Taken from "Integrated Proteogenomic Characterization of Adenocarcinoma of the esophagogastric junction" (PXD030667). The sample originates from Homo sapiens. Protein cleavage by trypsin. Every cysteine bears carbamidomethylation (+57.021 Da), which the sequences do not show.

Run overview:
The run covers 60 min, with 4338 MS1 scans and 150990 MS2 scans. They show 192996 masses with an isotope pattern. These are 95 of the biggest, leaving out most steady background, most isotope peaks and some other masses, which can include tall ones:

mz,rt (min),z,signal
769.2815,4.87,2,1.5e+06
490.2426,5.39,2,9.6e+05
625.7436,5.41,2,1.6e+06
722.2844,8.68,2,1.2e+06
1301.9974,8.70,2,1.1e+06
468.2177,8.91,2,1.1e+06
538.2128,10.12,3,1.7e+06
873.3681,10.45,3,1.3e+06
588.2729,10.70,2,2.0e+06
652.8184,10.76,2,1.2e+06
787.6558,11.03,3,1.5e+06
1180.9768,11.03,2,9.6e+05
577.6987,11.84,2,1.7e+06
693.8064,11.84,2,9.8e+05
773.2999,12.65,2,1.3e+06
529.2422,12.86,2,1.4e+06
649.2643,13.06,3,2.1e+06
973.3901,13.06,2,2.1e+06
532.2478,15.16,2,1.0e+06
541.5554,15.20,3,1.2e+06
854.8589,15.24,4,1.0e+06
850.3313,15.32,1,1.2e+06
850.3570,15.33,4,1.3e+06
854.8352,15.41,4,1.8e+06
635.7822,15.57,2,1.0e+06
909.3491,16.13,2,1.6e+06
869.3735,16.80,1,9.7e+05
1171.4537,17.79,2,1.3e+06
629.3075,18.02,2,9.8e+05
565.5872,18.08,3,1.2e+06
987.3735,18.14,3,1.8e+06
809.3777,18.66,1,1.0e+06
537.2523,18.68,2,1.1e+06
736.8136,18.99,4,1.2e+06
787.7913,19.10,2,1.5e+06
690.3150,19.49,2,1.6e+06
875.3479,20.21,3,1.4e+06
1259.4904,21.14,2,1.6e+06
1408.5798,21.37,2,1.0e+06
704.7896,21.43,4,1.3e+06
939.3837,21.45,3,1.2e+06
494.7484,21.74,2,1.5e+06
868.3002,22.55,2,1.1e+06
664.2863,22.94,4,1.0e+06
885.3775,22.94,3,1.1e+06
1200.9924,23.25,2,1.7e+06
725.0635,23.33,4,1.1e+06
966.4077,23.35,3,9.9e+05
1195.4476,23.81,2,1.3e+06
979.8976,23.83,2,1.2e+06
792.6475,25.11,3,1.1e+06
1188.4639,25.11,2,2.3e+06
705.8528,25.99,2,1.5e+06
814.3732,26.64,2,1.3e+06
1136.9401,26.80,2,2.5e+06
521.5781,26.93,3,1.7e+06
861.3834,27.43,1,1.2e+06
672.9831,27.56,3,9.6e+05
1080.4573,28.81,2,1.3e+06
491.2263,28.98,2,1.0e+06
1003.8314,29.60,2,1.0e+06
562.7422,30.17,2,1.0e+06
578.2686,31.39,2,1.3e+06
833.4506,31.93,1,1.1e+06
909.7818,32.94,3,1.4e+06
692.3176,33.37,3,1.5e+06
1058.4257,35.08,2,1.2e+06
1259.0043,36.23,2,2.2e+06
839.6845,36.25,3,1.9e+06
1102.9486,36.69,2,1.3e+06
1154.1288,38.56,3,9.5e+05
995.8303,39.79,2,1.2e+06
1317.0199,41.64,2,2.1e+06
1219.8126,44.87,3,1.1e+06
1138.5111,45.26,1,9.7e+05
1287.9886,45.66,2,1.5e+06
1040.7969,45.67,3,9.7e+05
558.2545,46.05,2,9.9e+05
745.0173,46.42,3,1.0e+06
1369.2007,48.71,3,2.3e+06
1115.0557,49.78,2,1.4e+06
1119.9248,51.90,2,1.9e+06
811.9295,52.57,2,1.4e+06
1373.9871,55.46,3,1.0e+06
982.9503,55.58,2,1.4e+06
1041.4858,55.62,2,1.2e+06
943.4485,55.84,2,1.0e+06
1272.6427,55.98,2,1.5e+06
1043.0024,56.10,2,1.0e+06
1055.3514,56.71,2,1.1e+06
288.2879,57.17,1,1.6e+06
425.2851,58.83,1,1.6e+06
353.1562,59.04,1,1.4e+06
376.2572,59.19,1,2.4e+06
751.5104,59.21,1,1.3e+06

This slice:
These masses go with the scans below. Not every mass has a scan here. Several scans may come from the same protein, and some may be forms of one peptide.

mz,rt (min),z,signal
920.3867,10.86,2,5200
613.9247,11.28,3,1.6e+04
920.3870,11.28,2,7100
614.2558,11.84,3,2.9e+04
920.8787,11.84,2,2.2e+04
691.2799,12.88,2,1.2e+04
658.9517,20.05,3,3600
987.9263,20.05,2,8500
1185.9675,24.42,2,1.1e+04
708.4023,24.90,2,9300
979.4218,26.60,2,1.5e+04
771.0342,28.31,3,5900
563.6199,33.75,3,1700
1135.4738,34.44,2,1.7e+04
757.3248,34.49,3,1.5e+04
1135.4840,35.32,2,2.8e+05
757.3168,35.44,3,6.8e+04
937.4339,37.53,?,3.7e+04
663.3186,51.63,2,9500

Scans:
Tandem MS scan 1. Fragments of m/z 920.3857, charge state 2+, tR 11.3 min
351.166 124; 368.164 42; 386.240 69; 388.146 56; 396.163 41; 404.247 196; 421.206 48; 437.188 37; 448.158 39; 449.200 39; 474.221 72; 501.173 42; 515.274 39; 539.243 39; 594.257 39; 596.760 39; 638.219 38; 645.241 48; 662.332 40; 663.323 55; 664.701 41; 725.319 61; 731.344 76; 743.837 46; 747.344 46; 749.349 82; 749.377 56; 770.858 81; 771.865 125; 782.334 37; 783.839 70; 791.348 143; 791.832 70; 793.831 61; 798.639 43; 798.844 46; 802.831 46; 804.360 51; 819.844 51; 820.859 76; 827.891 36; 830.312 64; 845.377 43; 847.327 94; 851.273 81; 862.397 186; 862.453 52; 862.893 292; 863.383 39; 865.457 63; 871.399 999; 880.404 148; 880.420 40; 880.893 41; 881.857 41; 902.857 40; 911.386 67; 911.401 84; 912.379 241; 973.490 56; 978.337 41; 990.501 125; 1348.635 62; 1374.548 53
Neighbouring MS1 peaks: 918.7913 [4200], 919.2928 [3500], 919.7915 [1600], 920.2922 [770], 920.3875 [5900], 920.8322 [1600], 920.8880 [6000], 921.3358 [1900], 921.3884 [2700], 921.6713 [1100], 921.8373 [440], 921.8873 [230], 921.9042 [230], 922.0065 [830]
Call: SNGHAS[Phospho]TDQLSEEKEK [75%]; alternatively SNGHAST[Phospho]DQLSEEKEK [25%]
Source protein: Ras-related protein Rab-27A (RAB27A, P51159)
Peak assignments, assuming the first: {"404.247": "y3", "662.332": "y5", "749.377": "y6", "862.453": "y7", "990.501": "y8", "791.348": "y13 2+", "819.844": "y14 2+", "396.163": "b4", "978.337": "b9", "847.327": "b15 2+", "386.240": "y3-H2O", "515.274": "y4-H2O", "731.344": "y6-H2O", "973.490": "y8-NH3", "782.334": "y13-H2O 2+", "770.858": "y14-H3PO4 2+", "827.891": "y15-H3PO4 2+", "645.241": "b12-H2O 2+", "871.399": "precursor-H3PO4 2+", "911.386": "precursor-H2O 2+", "474.221": "internal-SEEK"}

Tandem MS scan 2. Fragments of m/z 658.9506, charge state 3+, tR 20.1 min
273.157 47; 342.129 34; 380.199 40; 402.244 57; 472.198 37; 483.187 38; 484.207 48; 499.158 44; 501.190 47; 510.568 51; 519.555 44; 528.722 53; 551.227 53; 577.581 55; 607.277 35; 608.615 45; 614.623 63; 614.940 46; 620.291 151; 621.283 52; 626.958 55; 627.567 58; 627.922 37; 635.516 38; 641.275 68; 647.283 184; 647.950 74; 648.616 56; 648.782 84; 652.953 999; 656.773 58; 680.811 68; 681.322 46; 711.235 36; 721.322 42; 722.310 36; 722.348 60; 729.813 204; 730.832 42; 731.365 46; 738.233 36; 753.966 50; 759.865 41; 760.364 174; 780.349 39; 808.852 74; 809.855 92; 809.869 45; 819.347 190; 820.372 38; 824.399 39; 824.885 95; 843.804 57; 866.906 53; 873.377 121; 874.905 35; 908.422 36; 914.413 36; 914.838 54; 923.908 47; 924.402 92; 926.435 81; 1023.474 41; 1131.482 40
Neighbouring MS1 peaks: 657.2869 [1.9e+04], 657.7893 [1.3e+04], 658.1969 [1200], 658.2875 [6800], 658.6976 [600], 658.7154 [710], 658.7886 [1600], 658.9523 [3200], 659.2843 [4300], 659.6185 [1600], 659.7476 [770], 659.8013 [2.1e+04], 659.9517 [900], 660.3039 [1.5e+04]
Call: QTEGTYRPSS[Phospho]EEQVGAR [60%]; alternatively QTEGTYRPS[Phospho]SEEQVGAR [30%]
Source protein: Protein crumbs homolog 3 (CRB3, Q9BUF7)
Peak assignments, assuming the first: {"402.244": "y4", "729.813": "y12 2+", "780.349": "y13 2+", "808.852": "y14 2+", "873.377": "y15 2+", "923.908": "y16 2+", "721.322": "y12-NH3 2+", "731.365": "y13-H3PO4 2+", "759.865": "y14-H3PO4 2+", "824.399": "y15-H3PO4 2+", "874.905": "y16-H3PO4 2+", "342.129": "b3-NH3", "819.347": "b7-NH3", "652.953": "precursor-H2O 3+", "738.233": "internal-PSS[Phospho]EEQ", "924.402": "y16 2+ M+1"}

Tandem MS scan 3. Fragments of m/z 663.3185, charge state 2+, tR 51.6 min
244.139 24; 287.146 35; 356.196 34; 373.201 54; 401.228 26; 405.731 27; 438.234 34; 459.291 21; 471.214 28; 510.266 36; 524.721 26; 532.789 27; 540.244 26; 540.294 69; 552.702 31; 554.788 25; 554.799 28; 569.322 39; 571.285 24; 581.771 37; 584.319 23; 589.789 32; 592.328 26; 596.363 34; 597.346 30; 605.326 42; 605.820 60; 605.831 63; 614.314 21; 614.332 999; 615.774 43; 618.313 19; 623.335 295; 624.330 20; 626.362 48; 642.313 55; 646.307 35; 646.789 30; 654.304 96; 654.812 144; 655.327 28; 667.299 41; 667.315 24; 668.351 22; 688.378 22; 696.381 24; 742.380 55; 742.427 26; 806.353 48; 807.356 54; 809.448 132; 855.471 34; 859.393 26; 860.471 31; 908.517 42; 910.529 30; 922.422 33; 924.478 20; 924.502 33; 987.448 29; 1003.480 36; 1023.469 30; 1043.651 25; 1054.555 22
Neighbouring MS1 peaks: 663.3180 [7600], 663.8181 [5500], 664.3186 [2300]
Call: FRS[Phospho]LTTAFFR [99%]
Source protein: Ras-related protein Rab-27A (RAB27A, P51159) (or a close relative)
Peak assignments: {"540.294": "y4", "742.380": "y6", "855.471": "y7", "589.789": "y9 2+", "623.335": "y5-H2O", "924.502": "y8-H3PO4", "287.146": "b2-NH3", "373.201": "b3-H3PO4", "667.299": "b5-H2O", "688.378": "b6-H3PO4", "987.448": "b8-NH3", "614.332": "precursor-H3PO4 2+", "654.812": "precursor-NH3 2+"}

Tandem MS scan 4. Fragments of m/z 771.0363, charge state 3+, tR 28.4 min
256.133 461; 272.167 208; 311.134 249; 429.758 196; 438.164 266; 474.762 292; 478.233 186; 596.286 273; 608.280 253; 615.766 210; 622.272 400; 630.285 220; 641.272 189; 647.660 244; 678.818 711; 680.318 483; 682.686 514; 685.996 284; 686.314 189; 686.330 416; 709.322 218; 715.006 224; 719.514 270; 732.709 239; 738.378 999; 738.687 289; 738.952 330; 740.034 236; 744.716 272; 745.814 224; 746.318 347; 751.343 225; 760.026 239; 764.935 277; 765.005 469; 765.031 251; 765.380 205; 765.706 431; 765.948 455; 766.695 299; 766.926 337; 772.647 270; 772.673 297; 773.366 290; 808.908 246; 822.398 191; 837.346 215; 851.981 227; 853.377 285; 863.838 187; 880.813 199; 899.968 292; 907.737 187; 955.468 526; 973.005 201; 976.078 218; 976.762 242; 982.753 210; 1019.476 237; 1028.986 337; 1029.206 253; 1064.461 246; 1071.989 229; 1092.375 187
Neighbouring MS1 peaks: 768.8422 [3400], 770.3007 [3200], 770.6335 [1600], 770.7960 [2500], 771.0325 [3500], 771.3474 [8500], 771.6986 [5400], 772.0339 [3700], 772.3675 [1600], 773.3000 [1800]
Call: unidentified

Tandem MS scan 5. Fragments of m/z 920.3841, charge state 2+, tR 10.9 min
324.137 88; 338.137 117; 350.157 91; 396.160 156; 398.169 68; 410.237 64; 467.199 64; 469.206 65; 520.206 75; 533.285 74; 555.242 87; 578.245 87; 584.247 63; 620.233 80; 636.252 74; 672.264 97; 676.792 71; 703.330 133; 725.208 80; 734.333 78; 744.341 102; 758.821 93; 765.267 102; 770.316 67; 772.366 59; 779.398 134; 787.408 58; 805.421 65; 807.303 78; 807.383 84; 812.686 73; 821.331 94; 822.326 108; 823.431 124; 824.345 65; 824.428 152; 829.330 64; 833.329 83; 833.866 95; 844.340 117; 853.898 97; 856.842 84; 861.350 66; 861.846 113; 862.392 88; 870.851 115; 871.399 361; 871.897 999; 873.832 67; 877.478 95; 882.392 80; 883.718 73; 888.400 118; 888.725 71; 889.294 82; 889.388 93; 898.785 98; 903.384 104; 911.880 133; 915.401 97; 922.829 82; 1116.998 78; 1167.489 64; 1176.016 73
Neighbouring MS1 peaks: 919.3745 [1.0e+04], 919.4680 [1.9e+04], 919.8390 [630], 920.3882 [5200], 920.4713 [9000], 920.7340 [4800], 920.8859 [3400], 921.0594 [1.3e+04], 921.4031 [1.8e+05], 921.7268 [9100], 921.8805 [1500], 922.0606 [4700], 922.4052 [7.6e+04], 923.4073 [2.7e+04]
Call: SNGHASTDQLS[Phospho]EEKEK [80%]
Source protein: Ras-related protein Rab-27A (RAB27A, P51159), if the peptide is right
Peak assignments: {"533.285": "y4", "829.330": "y6", "396.160": "b4", "467.199": "b5", "770.316": "b8", "1167.489": "y9-H2O", "584.247": "y9-H2O 2+", "871.399": "precursor-H3PO4 2+", "911.880": "precursor-NH3 2+"}

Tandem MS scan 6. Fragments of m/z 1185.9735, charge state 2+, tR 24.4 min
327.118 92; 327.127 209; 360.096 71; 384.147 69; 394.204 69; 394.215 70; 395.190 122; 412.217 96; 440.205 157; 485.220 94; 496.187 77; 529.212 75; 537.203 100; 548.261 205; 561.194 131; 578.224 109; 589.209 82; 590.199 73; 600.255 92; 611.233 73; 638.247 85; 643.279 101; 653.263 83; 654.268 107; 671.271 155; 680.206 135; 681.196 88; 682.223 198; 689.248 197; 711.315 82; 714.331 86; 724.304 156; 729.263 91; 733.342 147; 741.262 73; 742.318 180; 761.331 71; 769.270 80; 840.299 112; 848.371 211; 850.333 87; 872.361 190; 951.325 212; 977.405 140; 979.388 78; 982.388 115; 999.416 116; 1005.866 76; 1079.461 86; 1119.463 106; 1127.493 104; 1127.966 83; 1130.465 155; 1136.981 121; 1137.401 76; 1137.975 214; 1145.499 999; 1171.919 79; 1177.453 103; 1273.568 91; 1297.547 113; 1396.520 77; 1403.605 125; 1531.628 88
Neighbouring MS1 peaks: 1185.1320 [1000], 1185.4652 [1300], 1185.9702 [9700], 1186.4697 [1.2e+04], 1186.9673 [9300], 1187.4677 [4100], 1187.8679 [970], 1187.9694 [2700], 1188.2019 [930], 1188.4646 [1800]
Call: EQS[Phospho]ICAAEEQPAEDGQGETNK [99%]
Source protein: Translocation protein SEC63 homolog (SEC63, Q9UGP8)
Peak assignments: {"548.261": "y5", "733.342": "y7", "848.371": "y8", "977.405": "y9", "1145.499": "y11", "1273.568": "y12", "1531.628": "y14", "769.270": "b6", "840.299": "b7", "1127.493": "y11-H2O", "327.127": "b3-H3PO4", "440.205": "b4-H3PO4", "600.255": "b5-H3PO4", "680.206": "b5-H2O", "681.196": "b5-NH3", "671.271": "b6-H3PO4", "742.318": "b7-H3PO4", "951.325": "b8-H2O", "741.262": "a6", "1136.981": "precursor-H3PO4 2+", "1177.453": "precursor-NH3 2+"}

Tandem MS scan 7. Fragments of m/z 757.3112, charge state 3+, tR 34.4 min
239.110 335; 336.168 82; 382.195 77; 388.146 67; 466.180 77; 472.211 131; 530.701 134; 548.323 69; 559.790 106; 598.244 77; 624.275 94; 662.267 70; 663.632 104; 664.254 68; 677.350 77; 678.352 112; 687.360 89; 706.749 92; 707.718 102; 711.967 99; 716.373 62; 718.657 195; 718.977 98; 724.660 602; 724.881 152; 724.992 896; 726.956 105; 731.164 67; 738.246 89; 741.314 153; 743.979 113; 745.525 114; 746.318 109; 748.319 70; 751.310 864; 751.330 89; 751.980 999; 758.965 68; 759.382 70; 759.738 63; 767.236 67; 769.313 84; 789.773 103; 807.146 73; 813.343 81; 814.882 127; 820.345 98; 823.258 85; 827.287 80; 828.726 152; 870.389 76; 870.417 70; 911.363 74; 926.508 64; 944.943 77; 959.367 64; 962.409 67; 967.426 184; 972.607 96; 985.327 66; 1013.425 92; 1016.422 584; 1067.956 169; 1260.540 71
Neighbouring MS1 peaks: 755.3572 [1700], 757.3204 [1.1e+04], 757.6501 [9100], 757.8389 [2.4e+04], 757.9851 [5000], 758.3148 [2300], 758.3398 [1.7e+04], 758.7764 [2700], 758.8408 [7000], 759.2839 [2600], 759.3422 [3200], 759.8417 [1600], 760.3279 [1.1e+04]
Call: HTPLVEFEEEES[Phospho]DKRESE [70%]; alternatively HTPLVEFEEEESDKRES[Phospho]E [20%]
Source protein: Methylcrotonoyl-CoA carboxylase subunit alpha, mitochondrial (MCCC1, Q96RQ3)
Peak assignments, assuming the first: {"911.363": "y14 2+", "1016.422": "y16 2+", "239.110": "b2", "336.168": "b3", "548.323": "b5", "677.350": "b6", "746.318": "y6-NH3", "748.319": "y12-H3PO4 2+", "959.367": "y15-NH3 2+", "967.426": "y16-H3PO4 2+", "724.660": "precursor-H3PO4 3+", "751.310": "precursor-H2O 3+", "724.992": "precursor-H3PO4 3+ M+1"}

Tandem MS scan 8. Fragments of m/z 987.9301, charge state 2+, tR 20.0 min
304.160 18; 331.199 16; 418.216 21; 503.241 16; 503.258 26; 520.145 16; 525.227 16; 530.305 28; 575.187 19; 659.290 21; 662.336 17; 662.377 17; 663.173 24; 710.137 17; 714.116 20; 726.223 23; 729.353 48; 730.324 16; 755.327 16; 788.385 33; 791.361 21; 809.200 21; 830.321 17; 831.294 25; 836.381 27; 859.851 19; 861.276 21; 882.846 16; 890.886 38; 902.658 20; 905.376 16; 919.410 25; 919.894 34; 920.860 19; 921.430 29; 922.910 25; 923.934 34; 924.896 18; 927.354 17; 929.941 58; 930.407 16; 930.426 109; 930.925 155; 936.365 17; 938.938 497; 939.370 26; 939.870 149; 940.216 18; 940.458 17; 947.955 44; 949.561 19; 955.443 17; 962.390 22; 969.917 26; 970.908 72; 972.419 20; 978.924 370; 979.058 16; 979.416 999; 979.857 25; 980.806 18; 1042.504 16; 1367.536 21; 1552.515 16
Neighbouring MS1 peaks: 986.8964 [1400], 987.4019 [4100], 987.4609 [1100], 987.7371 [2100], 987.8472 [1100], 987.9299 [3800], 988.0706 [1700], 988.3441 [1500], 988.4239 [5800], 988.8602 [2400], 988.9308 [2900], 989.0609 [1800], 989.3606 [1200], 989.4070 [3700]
Call: QTEGTYRPSS[Phospho]EEQVGAR [30%]; alternatively QTEGTYRPS[Phospho]SEEQVGAR [25%]
Source protein: Protein crumbs homolog 3 (CRB3, Q9BUF7), if the peptide is right
Peak assignments, assuming the first: {"530.305": "y5", "788.385": "y7", "836.381": "b7", "938.938": "precursor-H3PO4 2+", "978.924": "precursor-H2O 2+", "979.416": "precursor-NH3 2+"}

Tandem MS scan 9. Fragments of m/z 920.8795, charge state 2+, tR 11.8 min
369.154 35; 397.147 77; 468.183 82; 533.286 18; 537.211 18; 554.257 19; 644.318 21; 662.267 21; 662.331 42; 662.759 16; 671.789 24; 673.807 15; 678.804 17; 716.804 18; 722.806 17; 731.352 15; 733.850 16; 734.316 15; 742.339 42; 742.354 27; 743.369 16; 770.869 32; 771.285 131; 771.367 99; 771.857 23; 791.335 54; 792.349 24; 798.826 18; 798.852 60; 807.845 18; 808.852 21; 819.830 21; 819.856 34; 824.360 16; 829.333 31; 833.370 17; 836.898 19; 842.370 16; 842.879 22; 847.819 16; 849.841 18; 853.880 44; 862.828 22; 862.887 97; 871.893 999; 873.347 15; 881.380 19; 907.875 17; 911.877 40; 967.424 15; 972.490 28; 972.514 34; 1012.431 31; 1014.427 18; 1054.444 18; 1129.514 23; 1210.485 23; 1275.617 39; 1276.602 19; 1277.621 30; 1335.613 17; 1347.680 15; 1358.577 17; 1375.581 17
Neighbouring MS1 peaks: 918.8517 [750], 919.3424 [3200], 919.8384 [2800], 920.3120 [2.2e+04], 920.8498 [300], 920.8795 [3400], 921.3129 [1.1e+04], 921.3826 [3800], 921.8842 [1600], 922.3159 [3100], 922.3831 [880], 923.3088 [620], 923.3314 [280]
Call: SN[Deamidated]GHASTDQLS[Phospho]EEKEK [90%]
Source protein: Ras-related protein Rab-27A (RAB27A, P51159)
Peak assignments: {"533.286": "y4", "662.331": "y5", "829.333": "y6", "722.806": "y12 2+", "791.335": "y13 2+", "819.856": "y14 2+", "397.147": "b4", "468.183": "b5", "771.285": "b8", "1012.431": "b10", "847.819": "b15 2+", "644.318": "y5-H2O", "731.352": "y6-H3PO4", "972.490": "y8-H3PO4", "1275.617": "y11-H3PO4", "742.354": "y13-H3PO4 2+", "770.869": "y14-H3PO4 2+", "537.211": "b6-H2O", "1210.485": "b12-H3PO4", "734.316": "b14-H3PO4 2+", "798.852": "b15-H3PO4 2+", "871.893": "precursor-H3PO4 2+", "911.877": "precursor-H2O 2+"}

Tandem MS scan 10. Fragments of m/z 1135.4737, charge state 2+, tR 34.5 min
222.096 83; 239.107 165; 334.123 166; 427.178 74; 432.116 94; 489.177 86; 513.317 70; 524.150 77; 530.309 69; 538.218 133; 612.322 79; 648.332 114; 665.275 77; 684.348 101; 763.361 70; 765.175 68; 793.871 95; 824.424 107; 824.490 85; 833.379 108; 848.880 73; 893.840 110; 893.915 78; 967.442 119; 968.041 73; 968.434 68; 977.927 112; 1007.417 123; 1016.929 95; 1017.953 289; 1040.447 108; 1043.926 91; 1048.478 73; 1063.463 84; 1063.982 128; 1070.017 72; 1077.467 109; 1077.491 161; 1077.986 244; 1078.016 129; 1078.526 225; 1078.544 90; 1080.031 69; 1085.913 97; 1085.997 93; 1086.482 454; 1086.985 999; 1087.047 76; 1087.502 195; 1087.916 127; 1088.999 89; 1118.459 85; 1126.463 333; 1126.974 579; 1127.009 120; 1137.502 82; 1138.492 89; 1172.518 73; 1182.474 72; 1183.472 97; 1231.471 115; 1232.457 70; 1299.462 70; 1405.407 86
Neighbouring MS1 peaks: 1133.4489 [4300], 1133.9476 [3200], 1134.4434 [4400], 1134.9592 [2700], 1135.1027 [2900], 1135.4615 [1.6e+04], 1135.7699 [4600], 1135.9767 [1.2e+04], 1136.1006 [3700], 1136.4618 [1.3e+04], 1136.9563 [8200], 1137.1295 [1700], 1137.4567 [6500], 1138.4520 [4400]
Call: HTPLVEFEEEES[Phospho]DKRESE [65%]; alternatively HT[Phospho]PLVEFEEEESDKRESE [25%]
Source protein: Methylcrotonoyl-CoA carboxylase subunit alpha, mitochondrial (MCCC1, Q96RQ3)
Peak assignments, assuming the first: {"648.332": "y5", "763.361": "y6", "824.424": "b7", "1299.462": "y10-H2O", "967.442": "y16-H3PO4 2+", "1007.417": "y16-H2O 2+", "1017.953": "y17-H3PO4 2+", "530.309": "b5-H2O", "1086.482": "precursor-H3PO4 2+", "1126.463": "precursor-H2O 2+", "1126.974": "precursor-NH3 2+", "1086.985": "precursor-H3PO4 2+ M+1"}

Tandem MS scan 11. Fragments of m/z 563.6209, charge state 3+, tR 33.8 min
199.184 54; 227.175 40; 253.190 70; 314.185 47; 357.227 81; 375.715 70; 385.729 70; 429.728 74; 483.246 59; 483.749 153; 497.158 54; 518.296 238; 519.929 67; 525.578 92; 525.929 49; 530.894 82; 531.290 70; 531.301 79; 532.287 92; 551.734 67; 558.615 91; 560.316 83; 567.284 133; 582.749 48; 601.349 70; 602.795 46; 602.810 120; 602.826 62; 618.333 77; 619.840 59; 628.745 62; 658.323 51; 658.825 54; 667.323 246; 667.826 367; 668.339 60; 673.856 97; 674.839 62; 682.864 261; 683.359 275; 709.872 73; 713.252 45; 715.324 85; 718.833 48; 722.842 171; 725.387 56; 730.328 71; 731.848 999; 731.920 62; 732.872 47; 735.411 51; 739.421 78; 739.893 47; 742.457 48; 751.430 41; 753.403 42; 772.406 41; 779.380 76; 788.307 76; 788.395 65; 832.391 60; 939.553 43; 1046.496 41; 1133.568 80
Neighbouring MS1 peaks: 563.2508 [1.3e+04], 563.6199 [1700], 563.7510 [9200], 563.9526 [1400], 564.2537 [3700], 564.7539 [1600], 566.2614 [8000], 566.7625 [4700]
Call: IIEEAPAPGIKS[Phospho]EVR [99%]
Source protein: Methylcrotonoyl-CoA carboxylase subunit alpha, mitochondrial (MCCC1, Q96RQ3)
Peak assignments: {"483.246": "y8 2+", "1133.568": "y10", "567.284": "y10 2+", "602.810": "y11 2+", "667.323": "y12 2+", "731.848": "y13 2+", "788.395": "y14 2+", "525.929": "y14 3+", "227.175": "b2", "560.316": "b11 2+", "385.729": "y7-H3PO4 2+", "518.296": "y10-H3PO4 2+", "618.333": "y12-H3PO4 2+", "658.323": "y12-H2O 2+", "658.825": "y12-NH3 2+", "682.864": "y13-H3PO4 2+", "722.842": "y13-H2O 2+", "779.380": "y14-H2O 2+", "199.184": "a2", "667.826": "y12 2+ M+1", "683.359": "y13-H3PO4 2+ M+1"}

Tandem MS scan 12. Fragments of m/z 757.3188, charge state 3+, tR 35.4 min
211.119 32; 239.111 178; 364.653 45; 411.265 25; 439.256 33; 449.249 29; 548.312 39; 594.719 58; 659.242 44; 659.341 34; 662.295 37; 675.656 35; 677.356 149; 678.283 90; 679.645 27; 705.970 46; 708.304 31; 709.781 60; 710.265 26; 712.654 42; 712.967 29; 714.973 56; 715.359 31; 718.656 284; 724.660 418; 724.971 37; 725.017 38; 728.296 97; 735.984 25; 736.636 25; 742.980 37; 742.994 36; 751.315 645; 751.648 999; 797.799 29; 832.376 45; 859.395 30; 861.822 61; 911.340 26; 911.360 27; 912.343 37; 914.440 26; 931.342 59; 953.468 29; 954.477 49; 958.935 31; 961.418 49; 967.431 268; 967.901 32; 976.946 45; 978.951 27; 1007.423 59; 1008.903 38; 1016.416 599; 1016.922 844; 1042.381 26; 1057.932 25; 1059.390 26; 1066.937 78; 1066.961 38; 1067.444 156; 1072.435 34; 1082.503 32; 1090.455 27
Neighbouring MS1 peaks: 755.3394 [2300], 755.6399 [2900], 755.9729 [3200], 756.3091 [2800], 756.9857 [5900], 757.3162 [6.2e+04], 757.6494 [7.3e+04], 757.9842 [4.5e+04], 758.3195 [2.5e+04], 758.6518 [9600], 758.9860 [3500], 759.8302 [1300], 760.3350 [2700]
Call: HTPLVEFEEEESDKRES[Phospho]E [95%]
Source protein: Methylcrotonoyl-CoA carboxylase subunit alpha, mitochondrial (MCCC1, Q96RQ3)
Peak assignments: {"728.296": "y5", "364.653": "y5 2+", "1059.390": "y8", "594.719": "y9 2+", "659.242": "y10 2+", "861.822": "y13 2+", "911.360": "y14 2+", "967.901": "y15 2+", "1016.416": "y16 2+", "1066.961": "y17 2+", "239.111": "b2", "449.249": "b4", "548.312": "b5", "677.356": "b6", "953.468": "b8", "1082.503": "b9", "832.376": "y7-H3PO4", "912.343": "y7-H2O", "961.418": "y8-H3PO4", "1042.381": "y8-NH3", "1090.455": "y9-H3PO4", "967.431": "y16-H3PO4 2+", "1007.423": "y16-H2O 2+", "1057.932": "y17-H2O 2+", "659.341": "b6-H2O", "211.119": "a2", "724.660": "precursor-H3PO4 3+", "751.315": "precursor-H2O 3+", "751.648": "precursor-NH3 3+", "439.256": "internal-PLVE", "715.359": "internal-PLVEFE", "1016.922": "y16 2+ M+1"}

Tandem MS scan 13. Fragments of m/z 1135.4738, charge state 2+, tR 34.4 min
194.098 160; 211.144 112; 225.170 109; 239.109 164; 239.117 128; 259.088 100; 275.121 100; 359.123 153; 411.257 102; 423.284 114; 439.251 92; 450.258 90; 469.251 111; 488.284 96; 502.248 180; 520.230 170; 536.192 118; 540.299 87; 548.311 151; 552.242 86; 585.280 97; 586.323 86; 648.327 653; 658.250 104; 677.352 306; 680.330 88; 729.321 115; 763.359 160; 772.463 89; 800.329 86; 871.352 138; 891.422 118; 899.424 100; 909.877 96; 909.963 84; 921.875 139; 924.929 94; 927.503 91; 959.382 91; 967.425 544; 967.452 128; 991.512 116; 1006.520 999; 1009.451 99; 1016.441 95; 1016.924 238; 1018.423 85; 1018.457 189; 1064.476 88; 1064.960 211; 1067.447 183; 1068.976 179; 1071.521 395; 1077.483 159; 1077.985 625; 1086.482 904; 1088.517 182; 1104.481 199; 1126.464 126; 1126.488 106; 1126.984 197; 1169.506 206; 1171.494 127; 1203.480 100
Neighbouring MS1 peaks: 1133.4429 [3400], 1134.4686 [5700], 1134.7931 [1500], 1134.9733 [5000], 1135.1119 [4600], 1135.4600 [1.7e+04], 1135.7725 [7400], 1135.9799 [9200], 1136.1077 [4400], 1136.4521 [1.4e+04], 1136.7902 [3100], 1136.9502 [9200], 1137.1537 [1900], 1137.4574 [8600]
The same neutral mass as scan 12, at another charge. A modification may sit on another residue here, which would move the fragments between the two sites. Recurring here: that scan's b2, b5 and b6.
Call: HTPLVEFEEEES[Phospho]DKRESE [90%]
Source protein: Methylcrotonoyl-CoA carboxylase subunit alpha, mitochondrial (MCCC1, Q96RQ3)
Peak assignments: {"520.230": "y4", "648.327": "y5", "763.359": "y6", "1016.441": "y16 2+", "239.117": "b2", "548.311": "b5", "677.352": "b6", "1018.423": "b16 2+", "959.382": "y15-NH3 2+", "967.425": "y16-H3PO4 2+", "1064.476": "b9-H2O", "1086.482": "precursor-H3PO4 2+", "1126.464": "precursor-H2O 2+", "1126.984": "precursor-NH3 2+", "411.257": "internal-TPLV", "439.251": "internal-PLVE", "586.323": "internal-PLVEF"}

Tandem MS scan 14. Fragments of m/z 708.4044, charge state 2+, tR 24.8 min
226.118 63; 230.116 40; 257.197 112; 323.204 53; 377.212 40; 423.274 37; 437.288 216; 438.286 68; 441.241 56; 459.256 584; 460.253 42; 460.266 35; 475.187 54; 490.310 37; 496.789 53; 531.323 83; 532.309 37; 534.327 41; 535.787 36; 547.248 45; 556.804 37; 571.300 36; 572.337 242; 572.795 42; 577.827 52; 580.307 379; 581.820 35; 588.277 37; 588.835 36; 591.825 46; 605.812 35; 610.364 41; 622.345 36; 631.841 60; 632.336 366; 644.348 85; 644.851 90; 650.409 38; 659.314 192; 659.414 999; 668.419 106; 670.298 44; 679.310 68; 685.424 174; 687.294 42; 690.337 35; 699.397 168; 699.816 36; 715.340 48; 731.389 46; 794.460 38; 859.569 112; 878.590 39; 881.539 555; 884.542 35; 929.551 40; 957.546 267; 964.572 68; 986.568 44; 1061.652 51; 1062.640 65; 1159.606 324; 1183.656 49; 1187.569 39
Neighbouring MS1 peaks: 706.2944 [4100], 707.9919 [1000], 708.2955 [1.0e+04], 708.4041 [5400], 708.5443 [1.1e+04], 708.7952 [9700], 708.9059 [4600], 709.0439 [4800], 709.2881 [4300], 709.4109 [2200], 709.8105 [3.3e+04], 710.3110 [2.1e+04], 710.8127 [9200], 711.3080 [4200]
Call: KKPT[Phospho]PVLLPQSK [99%]
Source protein: Translocation protein SEC63 homolog (SEC63, Q9UGP8)
Peak assignments: {"459.256": "y4", "572.337": "y5", "685.424": "y6", "881.539": "y8", "1159.606": "y10", "580.307": "y10 2+", "644.348": "y11 2+", "257.197": "b2", "731.389": "b6", "957.546": "b8", "591.825": "b10 2+", "441.241": "y4-H2O", "964.572": "y9-H3PO4", "531.323": "y10-H3PO4 2+", "571.300": "y10-H2O 2+", "437.288": "b4-H3PO4", "859.569": "b8-H3PO4", "929.551": "a8", "659.414": "precursor-H3PO4 2+", "699.397": "precursor-H2O 2+", "226.118": "internal-PQ", "588.277": "internal-PT[Phospho]PVL", "644.851": "y11 2+ M+1"}

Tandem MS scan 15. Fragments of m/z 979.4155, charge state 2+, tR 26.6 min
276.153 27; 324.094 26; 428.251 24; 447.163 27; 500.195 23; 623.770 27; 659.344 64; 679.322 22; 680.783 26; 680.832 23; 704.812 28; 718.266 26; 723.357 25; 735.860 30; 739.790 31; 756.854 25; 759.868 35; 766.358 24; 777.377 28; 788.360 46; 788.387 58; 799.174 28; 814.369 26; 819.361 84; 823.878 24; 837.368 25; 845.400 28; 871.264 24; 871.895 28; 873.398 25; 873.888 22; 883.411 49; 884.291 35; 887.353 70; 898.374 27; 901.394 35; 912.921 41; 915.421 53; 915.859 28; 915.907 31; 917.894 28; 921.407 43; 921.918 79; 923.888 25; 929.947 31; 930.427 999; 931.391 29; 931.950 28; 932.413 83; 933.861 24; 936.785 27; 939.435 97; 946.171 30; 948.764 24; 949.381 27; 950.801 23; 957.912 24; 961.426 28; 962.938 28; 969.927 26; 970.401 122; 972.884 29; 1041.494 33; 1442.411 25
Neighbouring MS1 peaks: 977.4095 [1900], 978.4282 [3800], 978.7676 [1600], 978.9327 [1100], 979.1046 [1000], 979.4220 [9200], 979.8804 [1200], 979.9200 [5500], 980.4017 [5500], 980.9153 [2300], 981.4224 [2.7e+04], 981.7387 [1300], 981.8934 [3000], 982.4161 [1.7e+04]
Call: [Gln->pyro-Glu]-QTEGTYRPSS[Phospho]EEQVGAR [50%]; alternatively [Gln->pyro-Glu]-QTEGTYRPS[Phospho]SEEQVGAR [40%]
Source protein: Protein crumbs homolog 3 (CRB3, Q9BUF7)
Peak assignments, assuming the first: {"659.344": "y6", "788.387": "y7", "500.195": "b5", "819.361": "b7", "1041.494": "y10-H3PO4", "680.832": "y12-H3PO4 2+", "759.868": "y14-H3PO4 2+", "930.427": "precursor-H3PO4 2+", "970.401": "precursor-H2O 2+"}

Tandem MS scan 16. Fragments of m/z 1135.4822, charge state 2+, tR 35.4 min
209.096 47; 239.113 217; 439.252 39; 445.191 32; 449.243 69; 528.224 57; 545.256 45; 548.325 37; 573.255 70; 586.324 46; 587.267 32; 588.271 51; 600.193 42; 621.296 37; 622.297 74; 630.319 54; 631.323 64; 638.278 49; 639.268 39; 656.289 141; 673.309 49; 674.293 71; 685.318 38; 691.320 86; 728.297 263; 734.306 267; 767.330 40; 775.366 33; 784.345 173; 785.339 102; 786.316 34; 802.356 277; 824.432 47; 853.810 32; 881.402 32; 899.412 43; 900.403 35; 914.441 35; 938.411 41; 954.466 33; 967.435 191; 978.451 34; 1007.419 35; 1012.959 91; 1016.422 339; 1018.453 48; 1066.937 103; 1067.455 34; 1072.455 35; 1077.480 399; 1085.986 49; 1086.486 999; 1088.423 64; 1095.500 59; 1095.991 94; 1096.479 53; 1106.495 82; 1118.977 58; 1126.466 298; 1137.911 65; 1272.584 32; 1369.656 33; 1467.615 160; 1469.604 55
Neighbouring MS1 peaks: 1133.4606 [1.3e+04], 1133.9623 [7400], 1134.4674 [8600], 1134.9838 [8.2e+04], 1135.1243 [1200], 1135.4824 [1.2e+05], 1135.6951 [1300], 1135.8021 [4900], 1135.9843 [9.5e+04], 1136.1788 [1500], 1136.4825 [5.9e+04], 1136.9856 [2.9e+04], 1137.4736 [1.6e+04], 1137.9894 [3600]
The same neutral mass as scan 12, in a different charge state and at about the same time. Shared peaks include that scan's b2, b4, b5, y5, y16 2+ and y17 2+.
Call: HTPLVEFEEEESDKRES[Phospho]E [95%]
Source protein: Methylcrotonoyl-CoA carboxylase subunit alpha, mitochondrial (MCCC1, Q96RQ3)
Peak assignments: {"600.193": "y4", "728.297": "y5", "1016.422": "y16 2+", "1066.937": "y17 2+", "239.113": "b2", "449.243": "b4", "548.325": "b5", "824.432": "b7", "978.451": "b16 2+", "630.319": "y5-H3PO4", "967.435": "y16-H3PO4 2+", "1007.419": "y16-H2O 2+", "1012.959": "b17-H3PO4 2+", "1086.486": "precursor-H3PO4 2+", "1126.466": "precursor-H2O 2+", "439.252": "internal-PLVE", "586.324": "internal-PLVEF"}
Looks chimeric with: VSEEQTQPPS[Phospho]PAGAGMSTAMGR, 2+, precursor 1134.98. Ions: b4 445.191, y6 622.297, b6 674.293, b7 802.356, b8 899.412, y10 938.411, y15 1467.615

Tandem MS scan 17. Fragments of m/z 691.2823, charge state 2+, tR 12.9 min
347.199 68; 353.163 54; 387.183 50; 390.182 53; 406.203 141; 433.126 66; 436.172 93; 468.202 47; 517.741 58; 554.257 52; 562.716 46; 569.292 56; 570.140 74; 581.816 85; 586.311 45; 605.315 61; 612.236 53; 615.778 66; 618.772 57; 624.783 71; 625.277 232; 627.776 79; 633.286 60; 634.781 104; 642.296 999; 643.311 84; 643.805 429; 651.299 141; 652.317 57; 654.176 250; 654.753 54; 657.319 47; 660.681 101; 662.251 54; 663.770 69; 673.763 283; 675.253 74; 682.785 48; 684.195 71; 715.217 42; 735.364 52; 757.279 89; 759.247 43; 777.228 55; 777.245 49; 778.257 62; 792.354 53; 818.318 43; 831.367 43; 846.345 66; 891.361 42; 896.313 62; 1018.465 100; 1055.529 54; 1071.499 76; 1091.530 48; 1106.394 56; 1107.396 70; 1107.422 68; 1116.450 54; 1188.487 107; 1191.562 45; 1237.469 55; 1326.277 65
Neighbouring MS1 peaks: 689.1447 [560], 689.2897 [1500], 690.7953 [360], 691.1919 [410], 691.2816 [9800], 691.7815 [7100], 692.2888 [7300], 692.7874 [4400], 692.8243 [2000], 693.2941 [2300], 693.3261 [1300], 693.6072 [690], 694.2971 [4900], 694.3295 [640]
Call: GHAS[Phospho]TDQLSEEK [35%]; alternatively GHAST[Phospho]DQLSEEK [20%]
Source protein: Ras-related protein Rab-27A (RAB27A, P51159), if the peptide is right
Peak assignments, assuming the first: {"605.315": "y5", "1116.450": "y9", "433.126": "b4", "777.245": "b7", "1106.394": "b10", "387.183": "y3-H2O", "831.367": "y7-NH3", "1018.465": "y9-H3PO4", "759.247": "b7-H2O", "792.354": "b8-H3PO4", "642.296": "precursor-H3PO4 2+", "682.785": "precursor-NH3 2+", "1107.396": "b10 M+1"}

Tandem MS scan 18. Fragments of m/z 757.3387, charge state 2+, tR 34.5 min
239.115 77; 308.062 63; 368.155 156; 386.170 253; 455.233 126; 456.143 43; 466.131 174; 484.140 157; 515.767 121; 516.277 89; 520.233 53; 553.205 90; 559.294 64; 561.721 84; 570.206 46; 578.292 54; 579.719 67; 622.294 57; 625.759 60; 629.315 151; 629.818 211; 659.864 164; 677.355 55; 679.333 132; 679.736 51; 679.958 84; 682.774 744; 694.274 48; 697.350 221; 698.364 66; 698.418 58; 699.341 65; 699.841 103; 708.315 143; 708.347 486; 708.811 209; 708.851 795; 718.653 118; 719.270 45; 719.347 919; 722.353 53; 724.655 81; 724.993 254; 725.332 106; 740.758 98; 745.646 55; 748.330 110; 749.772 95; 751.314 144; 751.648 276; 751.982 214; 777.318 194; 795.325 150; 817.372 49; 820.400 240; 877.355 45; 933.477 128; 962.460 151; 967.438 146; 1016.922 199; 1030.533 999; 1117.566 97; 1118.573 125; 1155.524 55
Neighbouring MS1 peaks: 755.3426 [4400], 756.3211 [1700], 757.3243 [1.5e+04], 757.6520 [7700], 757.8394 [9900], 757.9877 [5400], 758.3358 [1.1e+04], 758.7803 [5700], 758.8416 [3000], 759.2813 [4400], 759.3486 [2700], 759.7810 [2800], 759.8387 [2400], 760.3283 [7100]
Call: SAS[Phospho]ASPLTPCSVTR [80%]; alternatively S[Phospho]ASASPLTPCSVTR [15%]
Source protein: MAP7 domain-containing protein 1 (MAP7D1, Q3KQU3)
Peak assignments, assuming the first: {"622.294": "y5", "719.347": "y6", "820.400": "y7", "933.477": "y8", "1030.533": "y9", "515.767": "y9 2+", "1117.566": "y10", "484.140": "b5", "694.274": "b7", "795.325": "b8", "629.315": "y12-H3PO4 2+", "308.062": "b3-H2O", "386.170": "b5-H3PO4", "466.131": "b5-H2O", "697.350": "b8-H3PO4", "777.318": "b8-H2O", "456.143": "a5", "708.347": "precursor-H3PO4 2+", "748.330": "precursor-H2O 2+", "629.818": "y12-H3PO4 2+ M+1", "708.851": "precursor-H3PO4 2+ M+1", "1118.573": "y10 M+1"}

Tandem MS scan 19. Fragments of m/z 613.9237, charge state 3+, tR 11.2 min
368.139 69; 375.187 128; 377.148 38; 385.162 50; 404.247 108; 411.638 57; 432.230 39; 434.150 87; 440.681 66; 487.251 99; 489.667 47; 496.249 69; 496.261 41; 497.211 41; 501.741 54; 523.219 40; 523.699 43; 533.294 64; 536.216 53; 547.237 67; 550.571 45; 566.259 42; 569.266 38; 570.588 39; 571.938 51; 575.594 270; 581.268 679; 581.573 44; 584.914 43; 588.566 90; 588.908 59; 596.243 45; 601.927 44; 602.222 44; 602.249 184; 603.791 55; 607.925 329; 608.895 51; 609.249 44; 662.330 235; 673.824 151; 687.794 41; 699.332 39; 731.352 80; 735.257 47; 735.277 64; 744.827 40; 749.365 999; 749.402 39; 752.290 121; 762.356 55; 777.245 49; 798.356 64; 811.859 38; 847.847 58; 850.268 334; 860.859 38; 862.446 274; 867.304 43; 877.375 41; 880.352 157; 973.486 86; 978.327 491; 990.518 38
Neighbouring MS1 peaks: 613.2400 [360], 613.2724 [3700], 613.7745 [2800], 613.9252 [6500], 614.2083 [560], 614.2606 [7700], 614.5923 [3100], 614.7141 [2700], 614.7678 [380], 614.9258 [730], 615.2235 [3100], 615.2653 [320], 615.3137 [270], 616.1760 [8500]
Call: SNGHAS[Phospho]TDQLSEEKEK [95%]
Source protein: Ras-related protein Rab-27A (RAB27A, P51159)
Peak assignments: {"404.247": "y3", "533.294": "y4", "662.330": "y5", "749.365": "y6", "375.187": "y6 2+", "862.446": "y7", "990.518": "y8", "603.791": "y10 2+", "584.914": "y15 3+", "735.257": "b7", "850.268": "b8", "978.327": "b9", "489.667": "b9 2+", "731.352": "y6-H2O", "973.486": "y8-NH3", "487.251": "y8-NH3 2+", "673.824": "y12-H3PO4 2+", "536.216": "b6-H3PO4", "752.290": "b8-H3PO4", "880.352": "b9-H3PO4", "440.681": "b9-H3PO4 2+", "798.356": "b15-H3PO4 2+", "581.268": "precursor-H3PO4 3+", "607.925": "precursor-H2O 3+"}

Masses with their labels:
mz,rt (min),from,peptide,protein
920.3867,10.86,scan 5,SNGHASTDQLS[Phospho]EEKEK (uncertain),"RAB27A, if the peptide is right"
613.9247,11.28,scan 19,SNGHAS[Phospho]TDQLSEEKEK,RAB27A
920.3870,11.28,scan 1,SNGHAS[Phospho]TDQLSEEKEK (site uncertain),RAB27A
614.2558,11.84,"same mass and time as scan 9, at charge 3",SN[Deamidated]GHASTDQLS[Phospho]EEKEK,RAB27A
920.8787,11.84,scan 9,SN[Deamidated]GHASTDQLS[Phospho]EEKEK,RAB27A
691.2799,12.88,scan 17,GHAS[Phospho]TDQLSEEK (only a guess),"RAB27A, if the peptide is right"
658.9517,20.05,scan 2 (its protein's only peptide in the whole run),QTEGTYRPSS[Phospho]EEQVGAR (site uncertain),CRB3 (rests on one peptide)
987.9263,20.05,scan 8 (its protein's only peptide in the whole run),QTEGTYRPSS[Phospho]EEQVGAR (only a guess),"CRB3, if the peptide is right (rests on one peptide)"
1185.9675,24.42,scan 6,EQS[Phospho]ICAAEEQPAEDGQGETNK,SEC63
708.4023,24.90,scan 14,KKPT[Phospho]PVLLPQSK,SEC63
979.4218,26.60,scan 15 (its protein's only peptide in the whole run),[Gln->pyro-Glu]-QTEGTYRPSS[Phospho]EEQVGAR (site uncertain),CRB3 (rests on one peptide)
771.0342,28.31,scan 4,unassigned,-
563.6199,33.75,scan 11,IIEEAPAPGIKS[Phospho]EVR,MCCC1
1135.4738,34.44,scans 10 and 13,HTPLVEFEEEES[Phospho]DKRESE,MCCC1
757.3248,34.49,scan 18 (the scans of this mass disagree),SAS[Phospho]ASPLTPCSVTR (site uncertain),MAP7D1
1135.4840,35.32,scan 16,HTPLVEFEEEESDKRES[Phospho]E,MCCC1
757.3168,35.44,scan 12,HTPLVEFEEEESDKRES[Phospho]E,MCCC1
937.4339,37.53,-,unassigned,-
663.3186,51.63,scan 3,FRS[Phospho]LTTAFFR,RAB27A (or a close relative)

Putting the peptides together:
- Scans 1, 3, 9 and 19: 2 peptides of Ras-related protein Rab-27A (RAB27A, P51159). These scans cover residues 81-90 and 201-216 of its 221 residues. 1 of the peptides could also come from a close relative. Scans 5 and 17 may belong here too.
- Scans 6 and 14: 2 peptides of Translocation protein SEC63 homolog (SEC63, Q9UGP8). These scans cover residues 486-506 and 534-545 of its 760 residues.
- Scans 7, 10, 11, 12, 13 and 16: 2 peptides of Methylcrotonoyl-CoA carboxylase subunit alpha, mitochondrial (MCCC1, Q96RQ3). These scans cover residues 285-299 and 708-725 of its 725 residues.